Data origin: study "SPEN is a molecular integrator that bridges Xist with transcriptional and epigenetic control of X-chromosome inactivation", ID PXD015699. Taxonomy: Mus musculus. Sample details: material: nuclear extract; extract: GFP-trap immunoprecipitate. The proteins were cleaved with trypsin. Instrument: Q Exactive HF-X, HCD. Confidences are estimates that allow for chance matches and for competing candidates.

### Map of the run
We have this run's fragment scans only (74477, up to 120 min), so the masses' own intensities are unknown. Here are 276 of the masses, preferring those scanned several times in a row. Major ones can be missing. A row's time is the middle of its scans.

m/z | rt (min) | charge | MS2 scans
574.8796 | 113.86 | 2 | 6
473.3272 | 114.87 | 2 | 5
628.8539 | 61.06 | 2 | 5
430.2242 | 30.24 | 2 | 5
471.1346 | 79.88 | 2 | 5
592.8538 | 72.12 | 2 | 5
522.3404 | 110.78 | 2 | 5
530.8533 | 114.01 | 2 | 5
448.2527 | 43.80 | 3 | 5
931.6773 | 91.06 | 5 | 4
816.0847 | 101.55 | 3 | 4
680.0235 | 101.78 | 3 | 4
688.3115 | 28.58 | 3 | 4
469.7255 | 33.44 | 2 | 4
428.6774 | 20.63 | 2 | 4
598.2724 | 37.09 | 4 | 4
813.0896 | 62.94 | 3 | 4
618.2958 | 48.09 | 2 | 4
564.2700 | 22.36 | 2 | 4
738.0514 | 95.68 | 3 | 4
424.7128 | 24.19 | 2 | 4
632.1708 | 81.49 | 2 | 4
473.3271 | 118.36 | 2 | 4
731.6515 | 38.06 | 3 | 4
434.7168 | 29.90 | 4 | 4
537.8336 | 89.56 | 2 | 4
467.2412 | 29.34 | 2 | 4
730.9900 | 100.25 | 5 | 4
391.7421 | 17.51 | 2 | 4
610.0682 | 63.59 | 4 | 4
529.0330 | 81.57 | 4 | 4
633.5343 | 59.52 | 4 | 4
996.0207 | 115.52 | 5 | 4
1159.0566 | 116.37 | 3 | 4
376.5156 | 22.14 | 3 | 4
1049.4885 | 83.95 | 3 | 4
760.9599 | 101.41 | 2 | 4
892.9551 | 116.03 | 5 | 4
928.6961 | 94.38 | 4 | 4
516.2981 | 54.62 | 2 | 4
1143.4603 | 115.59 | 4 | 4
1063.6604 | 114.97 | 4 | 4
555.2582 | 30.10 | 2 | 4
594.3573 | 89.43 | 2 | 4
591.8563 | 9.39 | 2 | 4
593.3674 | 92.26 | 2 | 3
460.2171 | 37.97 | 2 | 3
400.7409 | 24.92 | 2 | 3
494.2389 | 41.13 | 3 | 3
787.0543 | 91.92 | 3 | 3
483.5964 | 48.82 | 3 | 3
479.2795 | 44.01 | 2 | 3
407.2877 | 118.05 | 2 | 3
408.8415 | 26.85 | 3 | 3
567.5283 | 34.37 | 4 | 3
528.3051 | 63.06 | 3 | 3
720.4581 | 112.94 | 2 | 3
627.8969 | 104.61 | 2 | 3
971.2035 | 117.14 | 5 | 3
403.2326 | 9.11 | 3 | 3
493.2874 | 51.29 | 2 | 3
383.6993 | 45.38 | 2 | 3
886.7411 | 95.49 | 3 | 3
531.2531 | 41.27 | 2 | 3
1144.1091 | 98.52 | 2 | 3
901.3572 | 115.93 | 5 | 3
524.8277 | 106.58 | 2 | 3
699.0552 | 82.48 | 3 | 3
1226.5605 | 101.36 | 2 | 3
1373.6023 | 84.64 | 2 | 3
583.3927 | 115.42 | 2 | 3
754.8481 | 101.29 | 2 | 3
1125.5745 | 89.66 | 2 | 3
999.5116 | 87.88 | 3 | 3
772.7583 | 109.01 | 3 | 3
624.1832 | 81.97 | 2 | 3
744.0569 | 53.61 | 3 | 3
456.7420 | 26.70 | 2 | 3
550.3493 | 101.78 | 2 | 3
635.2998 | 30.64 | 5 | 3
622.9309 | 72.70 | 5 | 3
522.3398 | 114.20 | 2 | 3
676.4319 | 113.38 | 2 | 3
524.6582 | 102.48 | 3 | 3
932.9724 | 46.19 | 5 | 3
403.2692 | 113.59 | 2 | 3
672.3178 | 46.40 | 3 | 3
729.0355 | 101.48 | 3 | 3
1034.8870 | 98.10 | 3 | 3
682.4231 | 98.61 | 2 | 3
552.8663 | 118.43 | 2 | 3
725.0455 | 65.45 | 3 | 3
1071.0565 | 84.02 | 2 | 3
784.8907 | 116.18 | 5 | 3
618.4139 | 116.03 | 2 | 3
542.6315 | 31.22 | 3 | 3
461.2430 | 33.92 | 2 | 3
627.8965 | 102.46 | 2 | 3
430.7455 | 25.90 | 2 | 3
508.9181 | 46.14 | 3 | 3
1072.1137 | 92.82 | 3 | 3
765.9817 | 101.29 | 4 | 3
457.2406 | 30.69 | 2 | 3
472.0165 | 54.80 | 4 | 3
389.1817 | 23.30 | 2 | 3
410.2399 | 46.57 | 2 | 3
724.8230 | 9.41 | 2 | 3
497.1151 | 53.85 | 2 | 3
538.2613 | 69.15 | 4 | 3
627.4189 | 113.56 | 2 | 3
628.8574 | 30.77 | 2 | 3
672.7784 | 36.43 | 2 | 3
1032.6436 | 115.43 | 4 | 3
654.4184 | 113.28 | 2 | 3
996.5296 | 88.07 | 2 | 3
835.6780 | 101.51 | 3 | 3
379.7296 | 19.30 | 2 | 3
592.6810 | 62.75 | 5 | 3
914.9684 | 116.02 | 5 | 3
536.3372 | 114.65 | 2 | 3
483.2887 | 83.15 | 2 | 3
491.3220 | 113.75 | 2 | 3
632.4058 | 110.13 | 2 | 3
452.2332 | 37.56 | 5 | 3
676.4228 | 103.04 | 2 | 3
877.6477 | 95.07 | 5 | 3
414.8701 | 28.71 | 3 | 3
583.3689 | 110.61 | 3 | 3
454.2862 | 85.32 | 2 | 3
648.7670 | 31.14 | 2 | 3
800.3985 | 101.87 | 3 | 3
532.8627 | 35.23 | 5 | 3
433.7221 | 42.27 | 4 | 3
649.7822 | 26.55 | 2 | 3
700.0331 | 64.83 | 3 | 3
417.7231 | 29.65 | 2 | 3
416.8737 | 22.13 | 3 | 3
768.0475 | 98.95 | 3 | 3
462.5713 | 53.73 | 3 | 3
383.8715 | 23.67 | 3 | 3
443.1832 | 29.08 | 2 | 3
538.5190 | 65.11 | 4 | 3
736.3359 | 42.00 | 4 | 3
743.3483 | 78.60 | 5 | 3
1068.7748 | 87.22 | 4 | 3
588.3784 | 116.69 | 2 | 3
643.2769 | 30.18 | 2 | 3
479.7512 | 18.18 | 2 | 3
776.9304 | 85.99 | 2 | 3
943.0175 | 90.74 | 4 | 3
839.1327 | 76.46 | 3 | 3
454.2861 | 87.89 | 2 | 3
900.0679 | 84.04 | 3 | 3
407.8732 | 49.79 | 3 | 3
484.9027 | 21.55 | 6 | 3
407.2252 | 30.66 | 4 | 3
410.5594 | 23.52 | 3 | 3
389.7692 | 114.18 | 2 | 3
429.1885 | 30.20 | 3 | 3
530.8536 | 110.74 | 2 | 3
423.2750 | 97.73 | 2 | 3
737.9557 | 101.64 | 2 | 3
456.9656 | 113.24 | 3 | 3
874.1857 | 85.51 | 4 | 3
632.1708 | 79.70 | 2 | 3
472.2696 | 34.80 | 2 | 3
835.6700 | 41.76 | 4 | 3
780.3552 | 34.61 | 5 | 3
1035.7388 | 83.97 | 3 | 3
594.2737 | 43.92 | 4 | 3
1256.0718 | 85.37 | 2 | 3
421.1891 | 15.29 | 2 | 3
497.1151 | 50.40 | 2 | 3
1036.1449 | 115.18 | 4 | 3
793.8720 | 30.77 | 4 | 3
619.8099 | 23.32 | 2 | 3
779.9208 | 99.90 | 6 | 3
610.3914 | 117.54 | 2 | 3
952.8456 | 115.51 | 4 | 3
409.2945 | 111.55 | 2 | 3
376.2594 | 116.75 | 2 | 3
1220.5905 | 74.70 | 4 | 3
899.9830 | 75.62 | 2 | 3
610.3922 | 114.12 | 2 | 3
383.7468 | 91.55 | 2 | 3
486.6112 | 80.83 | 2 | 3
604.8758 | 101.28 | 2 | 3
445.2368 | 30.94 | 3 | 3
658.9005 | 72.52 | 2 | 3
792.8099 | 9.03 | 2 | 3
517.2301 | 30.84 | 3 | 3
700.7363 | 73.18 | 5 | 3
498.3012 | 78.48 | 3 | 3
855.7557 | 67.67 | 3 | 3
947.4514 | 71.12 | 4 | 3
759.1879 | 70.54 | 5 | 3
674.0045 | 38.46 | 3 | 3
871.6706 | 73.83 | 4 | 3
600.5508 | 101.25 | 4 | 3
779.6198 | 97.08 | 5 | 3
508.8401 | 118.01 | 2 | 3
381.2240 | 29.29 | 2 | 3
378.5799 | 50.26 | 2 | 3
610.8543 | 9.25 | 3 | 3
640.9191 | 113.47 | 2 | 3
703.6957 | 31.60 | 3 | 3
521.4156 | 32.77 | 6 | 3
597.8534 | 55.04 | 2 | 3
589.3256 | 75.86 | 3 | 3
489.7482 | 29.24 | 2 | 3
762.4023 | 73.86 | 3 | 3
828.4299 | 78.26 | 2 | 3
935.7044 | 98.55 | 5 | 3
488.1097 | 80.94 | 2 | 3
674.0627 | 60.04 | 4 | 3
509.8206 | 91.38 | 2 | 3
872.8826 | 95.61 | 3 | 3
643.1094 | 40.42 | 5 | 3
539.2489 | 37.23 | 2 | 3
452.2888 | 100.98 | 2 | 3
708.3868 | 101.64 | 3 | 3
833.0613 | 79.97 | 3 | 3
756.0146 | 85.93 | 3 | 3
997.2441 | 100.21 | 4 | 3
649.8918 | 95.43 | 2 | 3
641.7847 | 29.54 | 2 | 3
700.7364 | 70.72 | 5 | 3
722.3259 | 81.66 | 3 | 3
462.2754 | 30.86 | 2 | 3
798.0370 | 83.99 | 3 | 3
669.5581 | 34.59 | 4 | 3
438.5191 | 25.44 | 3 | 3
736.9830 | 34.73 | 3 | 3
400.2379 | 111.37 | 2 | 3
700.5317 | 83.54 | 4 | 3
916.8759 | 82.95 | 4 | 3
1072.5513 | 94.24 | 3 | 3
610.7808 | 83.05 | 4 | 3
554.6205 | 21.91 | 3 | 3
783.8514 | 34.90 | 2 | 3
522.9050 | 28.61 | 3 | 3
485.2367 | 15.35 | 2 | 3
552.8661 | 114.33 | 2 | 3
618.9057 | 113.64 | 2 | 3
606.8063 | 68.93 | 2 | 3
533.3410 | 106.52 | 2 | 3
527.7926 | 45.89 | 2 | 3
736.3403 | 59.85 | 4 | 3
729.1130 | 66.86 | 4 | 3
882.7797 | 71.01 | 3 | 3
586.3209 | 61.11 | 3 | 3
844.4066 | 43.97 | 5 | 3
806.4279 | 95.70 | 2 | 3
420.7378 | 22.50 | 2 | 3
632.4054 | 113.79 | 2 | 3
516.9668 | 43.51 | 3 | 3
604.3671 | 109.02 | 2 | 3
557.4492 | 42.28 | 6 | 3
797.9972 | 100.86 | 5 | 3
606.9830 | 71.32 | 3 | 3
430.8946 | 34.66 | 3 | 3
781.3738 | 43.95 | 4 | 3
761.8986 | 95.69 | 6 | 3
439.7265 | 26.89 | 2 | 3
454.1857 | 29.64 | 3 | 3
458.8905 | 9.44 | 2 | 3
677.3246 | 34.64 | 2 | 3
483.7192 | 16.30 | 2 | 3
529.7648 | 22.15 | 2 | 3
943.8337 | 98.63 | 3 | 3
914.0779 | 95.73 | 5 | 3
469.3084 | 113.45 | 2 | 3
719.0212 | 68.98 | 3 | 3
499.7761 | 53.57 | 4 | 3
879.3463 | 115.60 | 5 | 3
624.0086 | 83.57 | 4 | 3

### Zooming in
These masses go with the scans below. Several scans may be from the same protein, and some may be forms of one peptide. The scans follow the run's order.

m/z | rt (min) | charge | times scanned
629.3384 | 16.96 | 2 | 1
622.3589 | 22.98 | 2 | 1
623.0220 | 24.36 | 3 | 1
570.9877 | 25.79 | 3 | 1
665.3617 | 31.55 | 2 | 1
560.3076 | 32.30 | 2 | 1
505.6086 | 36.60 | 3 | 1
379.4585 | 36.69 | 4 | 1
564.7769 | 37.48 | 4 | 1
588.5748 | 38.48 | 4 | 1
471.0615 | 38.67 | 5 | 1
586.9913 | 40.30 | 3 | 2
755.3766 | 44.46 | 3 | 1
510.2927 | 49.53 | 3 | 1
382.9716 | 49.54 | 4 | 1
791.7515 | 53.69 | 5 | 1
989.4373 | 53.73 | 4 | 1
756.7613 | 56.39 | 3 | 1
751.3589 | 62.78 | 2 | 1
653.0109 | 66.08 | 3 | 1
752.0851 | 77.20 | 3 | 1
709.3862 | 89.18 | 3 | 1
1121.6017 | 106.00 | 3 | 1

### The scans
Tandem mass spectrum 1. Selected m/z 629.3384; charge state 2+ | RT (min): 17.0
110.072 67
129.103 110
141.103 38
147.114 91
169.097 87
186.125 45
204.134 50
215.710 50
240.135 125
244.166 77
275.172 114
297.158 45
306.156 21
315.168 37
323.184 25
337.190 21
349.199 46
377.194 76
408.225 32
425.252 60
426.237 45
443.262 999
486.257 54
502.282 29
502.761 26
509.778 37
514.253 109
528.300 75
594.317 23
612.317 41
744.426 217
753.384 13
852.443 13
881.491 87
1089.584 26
Ion assignments:
110.072 imm(H)
129.103 y1-H2O+
141.103 a2+
147.114 y1+
169.097 b2+
240.135 b3+
306.156 b6++
349.199 a4+
377.194 b4+
426.237 int. PAAVS
486.257 a5+
509.778 y10++
514.253 b5+
744.426 y8+
753.384 b8+
852.443 b9+
881.491 y9+
1089.584 y11+
Proposed sequence: APAHHPAAVSTAK
P(correct): 99%

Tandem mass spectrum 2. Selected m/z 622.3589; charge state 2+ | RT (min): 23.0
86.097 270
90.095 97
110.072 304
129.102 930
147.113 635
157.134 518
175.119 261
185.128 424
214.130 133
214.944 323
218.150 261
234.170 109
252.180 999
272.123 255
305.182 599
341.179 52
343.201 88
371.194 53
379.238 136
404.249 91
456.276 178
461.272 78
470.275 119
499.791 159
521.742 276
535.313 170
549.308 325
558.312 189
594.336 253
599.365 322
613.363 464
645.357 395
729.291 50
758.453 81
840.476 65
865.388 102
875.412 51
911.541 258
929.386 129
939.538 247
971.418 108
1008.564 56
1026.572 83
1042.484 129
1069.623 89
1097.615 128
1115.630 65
Ion assignments:
86.097 imm(L/I)
129.102 y1-H2O+
147.113 y1+
214.130 b2+
218.150 y2+
305.182 y3+
404.249 y4+
461.272 y5+
470.275 b10++
549.308 b12++
599.365 b6+
613.363 p-H2O++
645.357 y7+
758.453 y8+
840.476 b9+
911.541 a10+
939.538 b10+
1008.564 b11-H2O+
1026.572 b11+
1097.615 b12+
Proposed sequence: GRSGKLPSGVSAK
P(correct): 99%

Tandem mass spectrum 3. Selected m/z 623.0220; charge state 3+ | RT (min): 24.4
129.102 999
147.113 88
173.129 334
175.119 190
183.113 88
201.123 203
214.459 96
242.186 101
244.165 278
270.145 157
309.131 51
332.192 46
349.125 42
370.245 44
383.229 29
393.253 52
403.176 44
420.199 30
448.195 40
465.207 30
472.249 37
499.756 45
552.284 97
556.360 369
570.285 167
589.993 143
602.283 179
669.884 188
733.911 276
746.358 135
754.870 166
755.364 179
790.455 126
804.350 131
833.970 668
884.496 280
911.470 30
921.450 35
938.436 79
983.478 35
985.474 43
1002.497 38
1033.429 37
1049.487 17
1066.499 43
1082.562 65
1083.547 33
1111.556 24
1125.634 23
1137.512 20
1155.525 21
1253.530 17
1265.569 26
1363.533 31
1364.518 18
Ion assignments:
173.129 a2+
175.119 y1+
183.113 b2-H2O+
201.123 b2+
270.145 b3-H2O+
383.229 b4-H2O+
393.253 y7++
556.360 y5+
570.285 int. PQDTK
669.884 y12++
733.911 y13++
790.455 y14++
833.970 y15++
884.496 y16++
1082.562 b10+
1125.634 y10+
Proposed sequence: VTSLQGRPQDTKPGVKR
P(correct): 99%

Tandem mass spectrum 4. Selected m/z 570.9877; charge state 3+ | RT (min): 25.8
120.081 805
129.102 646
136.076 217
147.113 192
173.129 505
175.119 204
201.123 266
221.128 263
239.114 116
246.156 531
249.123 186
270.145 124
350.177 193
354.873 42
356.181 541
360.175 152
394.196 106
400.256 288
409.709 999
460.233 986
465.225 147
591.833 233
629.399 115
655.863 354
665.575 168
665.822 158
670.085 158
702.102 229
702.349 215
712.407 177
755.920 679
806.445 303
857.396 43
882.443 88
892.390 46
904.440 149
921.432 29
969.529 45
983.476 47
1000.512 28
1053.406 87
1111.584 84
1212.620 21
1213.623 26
Relative to scan 3, this peptide measures about 156.10 Da lighter. The peaks in common include scan 3's b2+. Shifted by that mass, divided by the ion's charge: that scan's y5+ to 400.256 (y4+ here), y10+ to 969.529 (y9+ here), y12++ to 591.833 (y11++ here), y13++ to 655.863 (y12++ here), y14++ to 712.407 (y13++ here).
Ion assignments:
129.102 y1-H2O+
147.113 y1+
173.129 a2+
201.123 b2+
270.145 b3-H2O+
400.256 y4+
591.833 y11++
629.399 y6+
655.863 y12++
712.407 y13++
755.920 y14++
806.445 y15++
969.529 y9+
Proposed sequence: VTSLQGRPQDTKPGVK
P(correct): 99%

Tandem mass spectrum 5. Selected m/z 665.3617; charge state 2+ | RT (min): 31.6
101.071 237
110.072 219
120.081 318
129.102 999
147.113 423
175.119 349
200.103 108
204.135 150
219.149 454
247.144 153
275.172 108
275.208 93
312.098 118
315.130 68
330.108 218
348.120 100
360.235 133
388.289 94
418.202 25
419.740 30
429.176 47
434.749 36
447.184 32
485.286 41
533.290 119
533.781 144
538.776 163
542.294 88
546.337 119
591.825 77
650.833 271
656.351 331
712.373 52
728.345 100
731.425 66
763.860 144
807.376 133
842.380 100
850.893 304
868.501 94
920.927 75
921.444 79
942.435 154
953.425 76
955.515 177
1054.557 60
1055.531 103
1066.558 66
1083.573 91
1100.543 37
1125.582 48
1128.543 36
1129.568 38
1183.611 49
Ion assignments:
101.071 imm(Q)
110.072 imm(H)
120.081 imm(F)
129.102 y1-H2O+
147.113 y1+
219.149 a2+
247.144 b2+
275.208 y2+
388.289 y3+
434.749 y7++
533.290 y9-H2O++
533.781 y9-NH3++
542.294 y9++
591.825 y10++
656.351 p-H2O++
712.373 b6+
731.425 y6+
868.501 y7+
942.435 b8+
955.515 y8+
1055.531 b9+
1066.558 y9-NH3+
1083.573 y9+
1183.611 b10+
Proposed sequence: FVQSHLDDLKK
P(correct): 99%

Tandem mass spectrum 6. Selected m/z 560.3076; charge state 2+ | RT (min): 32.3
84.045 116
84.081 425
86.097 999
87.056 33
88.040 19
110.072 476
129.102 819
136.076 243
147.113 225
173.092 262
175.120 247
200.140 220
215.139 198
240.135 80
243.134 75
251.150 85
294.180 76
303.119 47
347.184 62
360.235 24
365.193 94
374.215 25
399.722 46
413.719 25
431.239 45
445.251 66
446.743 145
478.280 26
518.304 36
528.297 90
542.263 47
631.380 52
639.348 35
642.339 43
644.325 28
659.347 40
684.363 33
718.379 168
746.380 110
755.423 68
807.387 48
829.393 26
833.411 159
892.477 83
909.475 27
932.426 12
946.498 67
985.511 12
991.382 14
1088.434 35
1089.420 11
Ion assignments:
84.081 imm(K-NH3)
86.097 imm(L/I)
87.056 a1+
110.072 imm(H)
129.102 y1-H2O+
147.113 y1+
200.140 a2+
251.150 int. IH
294.180 y2+
347.184 b3-H2O+
365.193 b3+
413.719 b7++
431.239 y3+
446.743 y7++
478.280 b4+
528.297 y4+
642.339 y5+
755.423 y6+
892.477 y7+
Proposed sequence: NIHINPHFK
P(correct): 99%
Likely interfering peptide: TALSSVDAAQR (2+), giving b2+ 173.092, y1+ 175.120, y3+ 374.215, y4+ 445.251, y6+ 659.347, y7+ 746.380, y8+ 833.411, y9+ 946.498

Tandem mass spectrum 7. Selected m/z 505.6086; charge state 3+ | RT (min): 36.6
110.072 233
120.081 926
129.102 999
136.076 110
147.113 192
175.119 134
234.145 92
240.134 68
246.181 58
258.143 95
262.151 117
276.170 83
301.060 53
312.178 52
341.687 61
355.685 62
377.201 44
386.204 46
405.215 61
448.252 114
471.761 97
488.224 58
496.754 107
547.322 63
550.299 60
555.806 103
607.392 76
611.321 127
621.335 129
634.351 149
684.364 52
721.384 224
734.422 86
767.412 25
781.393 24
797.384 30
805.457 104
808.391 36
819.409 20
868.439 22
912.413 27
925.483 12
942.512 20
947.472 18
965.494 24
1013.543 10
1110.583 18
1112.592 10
Ion assignments:
110.072 imm(H)
120.081 imm(F)
129.102 y1-H2O+
147.113 y1+
258.143 y2-NH3+
276.170 b2+
355.685 b6++
386.204 y3-NH3+
405.215 b3+
471.761 y8++
550.299 y4+
555.806 y10++
611.321 y11-H2O++
621.335 y5+
734.422 y6+
781.393 b7+
805.457 y7+
925.483 y8-NH3+
942.512 y8+
1013.543 y9+
1112.592 b10+
Proposed sequence: FKEPAHALAFQQK
P(correct): 99%

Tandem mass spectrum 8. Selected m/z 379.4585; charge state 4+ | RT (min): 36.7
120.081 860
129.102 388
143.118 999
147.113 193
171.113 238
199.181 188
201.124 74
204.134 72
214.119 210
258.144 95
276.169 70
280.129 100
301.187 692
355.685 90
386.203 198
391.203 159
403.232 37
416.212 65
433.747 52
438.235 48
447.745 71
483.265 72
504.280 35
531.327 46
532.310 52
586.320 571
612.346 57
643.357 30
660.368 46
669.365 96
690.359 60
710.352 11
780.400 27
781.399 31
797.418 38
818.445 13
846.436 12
Same neutral mass as scan 7, at another charge and at about the same time. The peaks in common include that scan's b2+, b6++, b7+ and y1+.
Ion assignments:
120.081 imm(F)
129.102 y1-H2O+
147.113 y1+
258.144 y2-NH3+
276.169 b2+
355.685 b6++
386.203 y3-NH3+
391.203 b7++
403.232 y3+
447.745 b8++
483.265 b9++
781.399 b7+
Proposed sequence: FKEPAHALAFQQK
P(correct): 99%

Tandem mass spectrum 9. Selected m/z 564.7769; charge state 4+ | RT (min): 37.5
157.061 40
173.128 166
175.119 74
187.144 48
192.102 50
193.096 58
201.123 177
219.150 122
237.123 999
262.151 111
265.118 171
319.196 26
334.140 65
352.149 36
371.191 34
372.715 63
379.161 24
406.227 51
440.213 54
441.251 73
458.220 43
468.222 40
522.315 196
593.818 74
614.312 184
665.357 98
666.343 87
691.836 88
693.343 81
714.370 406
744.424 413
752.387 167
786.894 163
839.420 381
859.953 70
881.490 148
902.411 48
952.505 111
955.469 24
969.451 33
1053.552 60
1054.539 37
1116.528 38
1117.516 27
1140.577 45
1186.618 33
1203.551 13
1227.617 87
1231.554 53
Ion assignments:
201.123 y2-NH3+
319.196 y3+
334.140 int. FGE
372.715 y8++
406.227 y4+
441.251 y9++
593.818 y12++
666.343 y19+++
744.424 y8+
859.953 y17++
881.490 y9+
969.451 b19++
1186.618 y12+
Proposed sequence: GSDFMFGEKAPAHHPAAVSTAK
P(correct): 90%

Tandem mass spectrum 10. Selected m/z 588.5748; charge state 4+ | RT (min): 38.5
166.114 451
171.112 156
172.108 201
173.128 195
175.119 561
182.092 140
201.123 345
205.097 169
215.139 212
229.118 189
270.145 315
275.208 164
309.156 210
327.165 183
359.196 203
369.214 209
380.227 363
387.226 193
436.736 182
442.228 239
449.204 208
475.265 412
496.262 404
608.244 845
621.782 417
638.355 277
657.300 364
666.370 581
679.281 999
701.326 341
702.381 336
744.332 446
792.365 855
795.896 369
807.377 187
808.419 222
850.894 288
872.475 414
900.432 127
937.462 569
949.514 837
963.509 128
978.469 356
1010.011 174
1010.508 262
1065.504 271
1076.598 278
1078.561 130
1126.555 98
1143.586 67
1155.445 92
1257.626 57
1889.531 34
Ion assignments:
175.119 y1+
309.156 int. PTQ-H2O
327.165 int. PTQ
475.265 y9++
496.262 y4+
638.355 y12++
666.370 y6+
949.514 y9+
963.509 b8+
1076.598 b9+
Proposed sequence: MKEHRPALLPTQPSVVAHSPR
P(correct): 90%

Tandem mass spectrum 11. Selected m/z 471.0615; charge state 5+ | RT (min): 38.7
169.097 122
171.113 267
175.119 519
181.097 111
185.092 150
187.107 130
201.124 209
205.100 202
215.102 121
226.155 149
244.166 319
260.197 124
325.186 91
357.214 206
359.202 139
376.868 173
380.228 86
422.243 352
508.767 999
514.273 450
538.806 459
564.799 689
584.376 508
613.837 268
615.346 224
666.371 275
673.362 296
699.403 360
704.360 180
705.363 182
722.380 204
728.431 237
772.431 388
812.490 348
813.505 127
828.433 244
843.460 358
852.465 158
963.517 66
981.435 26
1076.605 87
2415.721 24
Same neutral mass as scan 10, at another charge and at about the same time. The peaks in common include scan 10's b8+, b9+, y1+ and y6+.
Ion assignments:
175.119 y1+
359.202 y3+
538.806 b9++
666.371 y6+
843.460 b15++
852.465 y8+
963.517 b8+
1076.605 b9+
Proposed sequence: MKEHRPALLPTQPSVVAHSPR
P(correct): 90%

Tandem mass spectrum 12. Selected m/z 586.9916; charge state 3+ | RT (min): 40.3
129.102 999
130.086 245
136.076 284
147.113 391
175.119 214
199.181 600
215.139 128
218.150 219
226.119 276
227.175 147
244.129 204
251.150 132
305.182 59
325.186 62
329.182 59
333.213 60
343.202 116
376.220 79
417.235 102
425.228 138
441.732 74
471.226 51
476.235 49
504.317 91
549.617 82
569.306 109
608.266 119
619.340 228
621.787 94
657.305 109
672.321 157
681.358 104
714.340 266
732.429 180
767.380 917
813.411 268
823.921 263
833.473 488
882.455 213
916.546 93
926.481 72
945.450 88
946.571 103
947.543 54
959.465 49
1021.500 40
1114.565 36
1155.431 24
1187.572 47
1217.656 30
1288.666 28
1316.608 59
Ion assignments:
129.102 y1-H2O+
130.086 y1-NH3+
147.113 y1+
226.119 b2-H2O+
244.129 b2+
305.182 y3+
325.186 b3-H2O+
343.202 b3+
376.220 y4+
417.235 y8++
504.317 y5+
619.340 y6+
714.340 b7+
732.429 y7+
813.411 b8+
833.473 y8+
926.481 b9+
946.571 y9+
1217.656 y12+
Proposed sequence: DKVQAGDVITIDKATGK
P(correct): 99%

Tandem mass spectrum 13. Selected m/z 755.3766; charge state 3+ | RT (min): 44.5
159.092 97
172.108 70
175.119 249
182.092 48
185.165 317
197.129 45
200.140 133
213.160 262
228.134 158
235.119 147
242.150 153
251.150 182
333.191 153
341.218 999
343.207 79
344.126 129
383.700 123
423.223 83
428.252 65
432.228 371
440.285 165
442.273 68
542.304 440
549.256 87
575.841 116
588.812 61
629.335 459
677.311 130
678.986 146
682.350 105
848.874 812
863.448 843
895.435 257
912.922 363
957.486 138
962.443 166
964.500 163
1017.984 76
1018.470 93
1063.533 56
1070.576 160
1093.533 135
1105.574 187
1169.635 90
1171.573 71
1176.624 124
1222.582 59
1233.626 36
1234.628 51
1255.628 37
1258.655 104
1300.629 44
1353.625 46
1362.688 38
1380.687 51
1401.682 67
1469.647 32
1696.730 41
Ion assignments:
175.119 y1+
185.165 a2+
200.140 int. QV-CO
213.160 b2+
228.134 int. QV
235.119 int. PH
242.150 int. LQ
341.218 b3+
344.126 int. PMD
383.700 y7++
423.223 y8-H2O++
432.228 y8++
440.285 b4+
542.304 y5+
629.335 y6+
677.311 y12++
848.874 y15++
863.448 y8+
912.922 y16++
964.500 y9+
1017.984 y18-NH3++
1093.533 y10+
1171.573 b10+
1222.582 y11+
1300.629 b11+
1353.625 y12+
1401.682 b12+
1696.730 y15+
Proposed sequence: VLQVKPMDMEETPHSPQAAR
P(correct): 99%

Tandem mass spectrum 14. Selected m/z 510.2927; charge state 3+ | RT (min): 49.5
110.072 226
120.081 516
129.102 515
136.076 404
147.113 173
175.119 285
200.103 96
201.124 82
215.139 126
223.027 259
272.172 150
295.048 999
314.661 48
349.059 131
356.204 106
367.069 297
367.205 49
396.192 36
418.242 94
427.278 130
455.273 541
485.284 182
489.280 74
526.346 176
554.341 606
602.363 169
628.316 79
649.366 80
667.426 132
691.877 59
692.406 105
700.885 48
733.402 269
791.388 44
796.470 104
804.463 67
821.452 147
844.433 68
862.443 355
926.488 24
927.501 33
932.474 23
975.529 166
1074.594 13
Ion assignments:
129.102 y1-H2O+
147.113 y1+
200.103 int. AAG
356.204 b4+
367.205 y6++
427.278 a5+
455.273 b5+
489.280 y4+
526.346 a6+
554.341 b6+
602.363 y5+
667.426 b7+
691.877 b13++
733.402 y6+
796.470 b8+
844.433 y7-H2O+
862.443 y7+
927.501 b9+
975.529 y8+
1074.594 y9+
Proposed sequence: RAAGVVLEMIREGK
P(correct): 99%

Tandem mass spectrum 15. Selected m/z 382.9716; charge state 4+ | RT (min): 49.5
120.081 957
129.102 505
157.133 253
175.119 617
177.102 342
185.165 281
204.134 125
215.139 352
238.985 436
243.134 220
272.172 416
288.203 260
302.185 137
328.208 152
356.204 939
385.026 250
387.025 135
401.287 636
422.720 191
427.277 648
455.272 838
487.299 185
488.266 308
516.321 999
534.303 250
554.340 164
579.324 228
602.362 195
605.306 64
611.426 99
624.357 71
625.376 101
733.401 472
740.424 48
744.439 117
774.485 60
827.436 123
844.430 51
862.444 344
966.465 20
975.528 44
Same neutral mass as scan 14, in a different charge state and at about the same time. The peaks in common include scan 14's b4+, b5+, b6+, y5+, y6+, y7+ and y8+.
Ion assignments:
129.102 y1-H2O+
204.134 y2+
328.208 a4+
356.204 b4+
422.720 y7-H2O++
427.277 a5+
455.272 b5+
488.266 y8++
554.340 b6+
602.362 y5+
733.401 y6+
844.430 y7-H2O+
862.444 y7+
975.528 y8+
Proposed sequence: RAAGVVLEMIREGK
P(correct): 99%
Likely interfering peptide: ITRYPLLIR (3+), giving y1+ 175.119, b2+ 215.139, y2+ 288.203, y3+ 401.287, b4+ 534.303, y5+ 611.426, b6+ 744.439, y6+ 774.485

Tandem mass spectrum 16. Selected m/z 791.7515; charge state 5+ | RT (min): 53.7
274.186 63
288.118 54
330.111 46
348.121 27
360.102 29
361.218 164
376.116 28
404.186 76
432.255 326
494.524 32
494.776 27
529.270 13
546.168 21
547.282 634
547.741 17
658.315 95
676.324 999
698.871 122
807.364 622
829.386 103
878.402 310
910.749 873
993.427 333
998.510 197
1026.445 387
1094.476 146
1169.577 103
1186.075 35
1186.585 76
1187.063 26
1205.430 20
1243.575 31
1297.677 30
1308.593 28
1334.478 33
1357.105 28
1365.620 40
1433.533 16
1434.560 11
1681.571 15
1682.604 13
Ion assignments:
274.186 y2+
288.118 int. TDA
330.111 int. DMT-H2O
348.121 int. DMT
360.102 int. DED
361.218 y3+
376.116 int. EDM
404.186 y7++
432.255 y4+
529.270 y5-H2O+
547.282 y5+
547.741 y10++
658.315 y6-H2O+
676.324 y6+
698.871 b12++
807.364 y7+
829.386 b22+++
878.402 y8+
910.749 b24+++
993.427 y9+
998.510 b8+
1026.445 b27+++
1094.476 y10+
1169.577 b10+
1243.575 b22++
1297.677 b11+
1357.105 b24-NH3++
1365.620 b24++
Proposed sequence: LIIREEEDGNKVEEEDGTKGEDEDMTDAMEDASVR
P(correct): 90%

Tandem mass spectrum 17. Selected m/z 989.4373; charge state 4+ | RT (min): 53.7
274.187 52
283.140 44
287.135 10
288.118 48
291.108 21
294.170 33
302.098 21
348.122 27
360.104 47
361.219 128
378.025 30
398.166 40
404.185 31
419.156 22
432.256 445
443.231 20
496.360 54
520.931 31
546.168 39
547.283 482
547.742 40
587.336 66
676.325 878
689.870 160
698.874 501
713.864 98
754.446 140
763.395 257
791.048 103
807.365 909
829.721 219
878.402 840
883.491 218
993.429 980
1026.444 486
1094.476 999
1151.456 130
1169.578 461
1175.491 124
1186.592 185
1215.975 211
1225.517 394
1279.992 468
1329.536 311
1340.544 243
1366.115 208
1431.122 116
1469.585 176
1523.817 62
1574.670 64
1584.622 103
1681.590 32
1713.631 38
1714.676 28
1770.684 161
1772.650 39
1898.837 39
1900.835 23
The same neutral mass as scan 16, at another charge and at about the same time. Shared peaks include that scan's y5+, y6+, y7+, y7++, y8+, y9+, y10+ and y10++.
Ion assignments:
274.187 y2+
288.118 int. TDA
302.098 int. EDG
348.122 int. DMT
360.104 int. DED
361.219 y3+
404.185 y7++
419.156 int. MTDA
432.256 y4+
496.360 b4+
547.283 y5+
547.742 y10++
676.325 y6+
689.870 b12-H2O++
698.874 b12++
754.446 b6+
763.395 b13++
791.048 b21+++
807.365 y7+
878.402 y8+
883.491 b7+
993.429 y9+
1026.444 b27+++
1094.476 y10+
1169.578 b10+
1225.517 y11+
1279.992 y23++
1329.536 y24++
1340.544 y12+
1431.122 b25++
1469.585 y13+
1584.622 y14+
1770.684 y16+
Proposed sequence: LIIREEEDGNKVEEEDGTKGEDEDMTDAMEDASVR
P(correct): 99%

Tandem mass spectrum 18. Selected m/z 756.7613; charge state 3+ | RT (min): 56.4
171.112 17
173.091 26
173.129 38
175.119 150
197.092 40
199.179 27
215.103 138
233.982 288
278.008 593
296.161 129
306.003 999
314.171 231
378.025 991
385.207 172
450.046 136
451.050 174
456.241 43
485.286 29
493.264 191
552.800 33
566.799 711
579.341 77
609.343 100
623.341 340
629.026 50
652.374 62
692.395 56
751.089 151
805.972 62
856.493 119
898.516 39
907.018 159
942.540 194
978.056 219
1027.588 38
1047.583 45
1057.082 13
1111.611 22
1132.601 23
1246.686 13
Ion assignments:
175.119 y1+
197.092 b2-H2O+
215.103 b2+
296.161 b3-H2O+
314.171 b3+
385.207 b4+
456.241 b5+
579.341 y9++
652.374 y17+++
692.395 y11++
751.089 p-NH3+++
805.972 y13++
856.493 y14++
907.018 y15++
942.540 y16++
978.056 y17++
1027.588 y18++
1047.583 b19++
Proposed sequence: [Acetyl]-ATVAATTKVPEIRDVTRIER
P(correct): 90%

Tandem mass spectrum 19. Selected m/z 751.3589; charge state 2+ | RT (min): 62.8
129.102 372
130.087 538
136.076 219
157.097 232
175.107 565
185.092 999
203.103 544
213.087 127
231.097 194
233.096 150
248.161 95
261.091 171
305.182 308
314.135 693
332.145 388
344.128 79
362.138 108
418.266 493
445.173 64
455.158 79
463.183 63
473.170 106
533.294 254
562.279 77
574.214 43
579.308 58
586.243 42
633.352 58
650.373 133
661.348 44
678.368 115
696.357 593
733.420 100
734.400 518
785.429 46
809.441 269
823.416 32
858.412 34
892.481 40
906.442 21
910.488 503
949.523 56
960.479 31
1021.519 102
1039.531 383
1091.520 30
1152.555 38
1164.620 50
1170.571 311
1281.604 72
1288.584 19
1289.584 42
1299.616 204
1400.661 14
Ion assignments:
129.102 y1-H2O+
130.087 y1-NH3+
136.076 imm(Y)
175.107 a2+
185.092 b2-H2O+
203.103 b2+
213.087 int. TE-H2O
231.097 int. TE
233.096 int. EM-CO
248.161 y2+
261.091 int. EM
305.182 y3+
314.135 b3-H2O+
332.145 b3+
344.128 int. TEM-H2O
362.138 int. TEM
418.266 y4+
445.173 b4-H2O+
463.183 b4+
533.294 y5+
574.214 b5-H2O+
696.357 y6+
809.441 y7+
892.481 y8-H2O+
910.488 y8+
1021.519 y9-H2O+
1039.531 y9+
1152.555 y10-H2O+
1170.571 y10+
1281.604 y11-H2O+
1299.616 y11+
1400.661 y12+
Proposed sequence: TTEMETIYDLGTK
P(correct): 99%

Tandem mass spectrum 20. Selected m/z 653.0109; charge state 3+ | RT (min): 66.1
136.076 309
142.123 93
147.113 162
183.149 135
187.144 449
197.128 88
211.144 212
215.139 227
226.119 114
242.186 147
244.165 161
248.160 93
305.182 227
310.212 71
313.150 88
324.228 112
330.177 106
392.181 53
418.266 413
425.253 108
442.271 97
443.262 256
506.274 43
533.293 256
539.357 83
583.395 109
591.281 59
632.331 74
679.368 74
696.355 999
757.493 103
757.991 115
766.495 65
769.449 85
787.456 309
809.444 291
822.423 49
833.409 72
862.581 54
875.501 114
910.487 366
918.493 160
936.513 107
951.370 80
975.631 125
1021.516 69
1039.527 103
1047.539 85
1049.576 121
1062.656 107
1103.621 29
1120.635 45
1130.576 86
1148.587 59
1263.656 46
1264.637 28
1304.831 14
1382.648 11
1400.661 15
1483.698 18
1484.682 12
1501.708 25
Against scan 19, the neutral mass is about 455.31 Da heavier. Shared peaks include that scan's y3+, y4+, y5+, y6+, y7+, y8+, y9+ and y12+. Shifted by that mass: scan 19's b3+ to 787.456 (b7+ here), b4+ to 918.493 (b8+ here).
Ion assignments:
136.076 imm(Y)
147.113 y1+
187.144 a2+
197.128 b2-H2O+
215.139 b2+
242.186 int. LK
248.160 y2+
305.182 y3+
310.212 b3-H2O+
392.181 int. IYD
418.266 y4+
533.293 y5+
539.357 b5-H2O+
696.355 y6+
769.449 b7-H2O+
787.456 b7+
809.444 y7+
910.487 y8+
918.493 b8+
1021.516 y9-H2O+
1039.527 y9+
1047.539 b9+
1130.576 b10-H2O+
1148.587 b10+
1382.648 y12-H2O+
1400.661 y12+
1483.698 y13-H2O+
1484.682 y13-NH3+
1501.708 y13+
Proposed sequence: LTLKTTEMETIYDLGTK
P(correct): 99%
Likely interfering peptide: SNKIPLLKSPLLPLPTPK (3+), giving y2+ 244.165, b3+ 330.177, b4+ 443.262, y10+ 1062.656, b12+ 1304.831

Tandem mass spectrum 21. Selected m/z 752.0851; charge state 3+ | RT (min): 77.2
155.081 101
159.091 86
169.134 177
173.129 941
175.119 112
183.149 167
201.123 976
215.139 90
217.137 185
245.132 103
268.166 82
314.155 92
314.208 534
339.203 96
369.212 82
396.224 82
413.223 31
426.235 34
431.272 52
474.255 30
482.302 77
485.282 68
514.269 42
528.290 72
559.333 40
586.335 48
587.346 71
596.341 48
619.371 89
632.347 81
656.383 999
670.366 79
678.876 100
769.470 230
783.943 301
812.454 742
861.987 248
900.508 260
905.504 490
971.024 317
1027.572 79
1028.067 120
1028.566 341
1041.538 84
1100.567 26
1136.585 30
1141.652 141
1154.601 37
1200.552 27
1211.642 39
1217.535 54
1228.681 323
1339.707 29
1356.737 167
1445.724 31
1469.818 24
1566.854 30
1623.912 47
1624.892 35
Ion assignments:
155.081 int. GP
173.129 a2+
201.123 b2+
217.137 int. LM-CO
245.132 int. LM
268.166 int. GPI
314.208 b3+
339.203 int. PIQ
396.224 int. GPIQ
413.223 int. QQR
426.235 int. PIQS
431.272 y3+
514.269 b5-H2O+
559.333 y4+
656.383 y5+
678.876 y11++
769.470 y6+
783.943 y13++
812.454 y14++
861.987 y15++
900.508 y7+
905.504 y16++
971.024 y17++
1027.572 y18++
1028.067 y18++ iso1
1028.566 y8+
1141.652 y9+
1228.681 y10+
1339.707 y11-NH3+
1356.737 y11+
1469.818 y12+
1623.912 y14+
Proposed sequence: SLLMSVGPIQSLQMLPQQRK
P(correct): 99%

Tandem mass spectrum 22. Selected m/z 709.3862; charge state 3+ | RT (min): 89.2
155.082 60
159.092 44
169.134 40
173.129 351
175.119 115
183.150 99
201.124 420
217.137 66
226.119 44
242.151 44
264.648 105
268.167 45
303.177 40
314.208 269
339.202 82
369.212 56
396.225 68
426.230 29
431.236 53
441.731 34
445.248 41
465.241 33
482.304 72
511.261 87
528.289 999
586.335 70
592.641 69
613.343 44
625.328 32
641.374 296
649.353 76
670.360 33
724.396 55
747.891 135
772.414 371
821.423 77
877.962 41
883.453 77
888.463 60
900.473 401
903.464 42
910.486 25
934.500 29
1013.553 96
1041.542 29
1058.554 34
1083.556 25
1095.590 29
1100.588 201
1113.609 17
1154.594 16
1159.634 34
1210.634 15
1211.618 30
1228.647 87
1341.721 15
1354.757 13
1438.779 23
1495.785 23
Compared with scan 21, this peptide measures about 128.10 Da lighter. The peaks in common include scan 21's b2+ and b3+. Shifted by that mass: that scan's y3+ to 303.177 (y2+ here), y4+ to 431.236 (y3+ here), y5+ to 528.289 (y4+ here), y6+ to 641.374 (y5+ here), y7+ to 772.414 (y6+ here).
Ion assignments:
155.082 int. GP
173.129 a2+
175.119 y1+
201.124 b2+
226.119 int. PQ
242.151 int. IQ
264.648 y4++
268.167 int. GPI
303.177 y2+
314.208 b3+
339.202 int. PIQ
396.225 int. GPIQ
431.236 y3+
445.248 b4+
511.261 y4-NH3+
528.289 y4+
613.343 b6-H2O+
641.374 y5+
670.360 b7-H2O+
772.414 y6+
883.453 y7-NH3+
900.473 y7+
1013.553 y8+
1083.556 y9-NH3+
1095.590 b11-H2O+
1100.588 y9+
1210.634 y10-H2O+
1211.618 y10-NH3+
1228.647 y10+
1341.721 y11+
1438.779 y12+
Proposed sequence: SLLMSVGPIQSLQMLPQQR
P(correct): 99%

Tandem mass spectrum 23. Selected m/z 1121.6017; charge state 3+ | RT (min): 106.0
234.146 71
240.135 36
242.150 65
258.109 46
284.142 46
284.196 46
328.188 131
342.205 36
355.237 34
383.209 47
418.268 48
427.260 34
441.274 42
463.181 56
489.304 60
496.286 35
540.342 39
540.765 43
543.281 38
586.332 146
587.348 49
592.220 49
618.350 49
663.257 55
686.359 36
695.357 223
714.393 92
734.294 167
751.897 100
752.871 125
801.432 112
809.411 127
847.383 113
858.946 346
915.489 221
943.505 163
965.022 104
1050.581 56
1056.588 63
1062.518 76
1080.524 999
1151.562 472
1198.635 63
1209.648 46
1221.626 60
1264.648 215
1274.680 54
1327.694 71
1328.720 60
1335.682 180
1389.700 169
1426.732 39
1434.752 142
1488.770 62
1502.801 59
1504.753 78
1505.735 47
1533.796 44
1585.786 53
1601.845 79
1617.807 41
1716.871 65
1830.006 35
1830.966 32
Ion assignments:
234.146 y2+
284.196 int. VAL
328.188 b3+
342.205 int. LDL
355.237 int. VALA
418.268 y4+
427.260 int. DLVV
441.274 int. VLDL
463.181 int. PYSD
489.304 y5+
540.765 y10++
618.350 y6+
695.357 b13++
801.432 b15++
858.946 b16++
915.489 b17++
965.022 b18++
1062.518 y10-H2O+
1080.524 y10+
1151.562 y11+
1264.648 y12+
1335.682 y13+
1389.700 b13+
1434.752 y14+
1488.770 b14+
1601.845 b15+
1716.871 b16+
Proposed sequence: VLDPASSDFTRLSVLDLVVALAPYSDEAAISK
P(correct): 90%

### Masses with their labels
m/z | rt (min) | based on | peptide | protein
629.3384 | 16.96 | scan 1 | APAHHPAAVSTAK | Rrp12
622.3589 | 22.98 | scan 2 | GRSGKLPSGVSAK | Rrp12
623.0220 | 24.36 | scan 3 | VTSLQGRPQDTKPGVKR | Rbm33
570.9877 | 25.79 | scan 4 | VTSLQGRPQDTKPGVK | Rbm33
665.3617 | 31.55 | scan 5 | FVQSHLDDLKK | Rrp12
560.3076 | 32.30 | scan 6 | NIHINPHFK | Rbm33
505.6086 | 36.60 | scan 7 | FKEPAHALAFQQK | Rbm33
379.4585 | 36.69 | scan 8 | FKEPAHALAFQQK | Rbm33
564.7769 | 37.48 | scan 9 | GSDFMFGEKAPAHHPAAVSTAK | Rrp12
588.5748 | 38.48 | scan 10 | MKEHRPALLPTQPSVVAHSPR | Rbm33
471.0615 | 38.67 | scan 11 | MKEHRPALLPTQPSVVAHSPR | Rbm33
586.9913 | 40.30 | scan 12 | DKVQAGDVITIDKATGK | Ruvbl2
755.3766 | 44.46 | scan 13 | VLQVKPMDMEETPHSPQAAR | Rbm33
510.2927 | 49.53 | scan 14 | RAAGVVLEMIREGK | Ruvbl2
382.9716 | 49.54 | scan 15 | RAAGVVLEMIREGK | Ruvbl2
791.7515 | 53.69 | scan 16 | LIIREEEDGNKVEEEDGTKGEDEDMTDAMEDASVR | Rrp12
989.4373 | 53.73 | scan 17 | LIIREEEDGNKVEEEDGTKGEDEDMTDAMEDASVR | Rrp12
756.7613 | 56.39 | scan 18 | [Acetyl]-ATVAATTKVPEIRDVTRIER | Ruvbl2
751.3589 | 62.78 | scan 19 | TTEMETIYDLGTK | Ruvbl2
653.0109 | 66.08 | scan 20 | LTLKTTEMETIYDLGTK | Ruvbl2
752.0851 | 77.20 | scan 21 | SLLMSVGPIQSLQMLPQQRK | Rbm33
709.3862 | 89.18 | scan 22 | SLLMSVGPIQSLQMLPQQR | Rbm33
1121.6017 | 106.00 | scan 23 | VLDPASSDFTRLSVLDLVVALAPYSDEAAISK | Rrp12

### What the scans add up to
- Scans 1, 2, 5, 9, 16, 17 and 23: 6 peptides of RRP12-like protein (Rrp12, Q6P5B0). These scans cover residues 2-14, 266-287, 741-772, 810-820 and 1153-1187 of its 1295 residues.
- Scans 3, 4, 6, 7, 8, 10, 11, 13, 21 and 22: 8 peptides of RNA-binding protein 33 (Rbm33, Q9CXK9). These scans cover residues 339-359, 434-442, 988-1024, 1177-1196 and 1201-1213 of its 1231 residues.
- Scans 12, 14, 15, 18, 19 and 20: 5 peptides of RuvB-like 2 (Ruvbl2, Q9WTM5). These scans cover residues 2-21, 54-67, 161-177 and 185-201 of its 463 residues.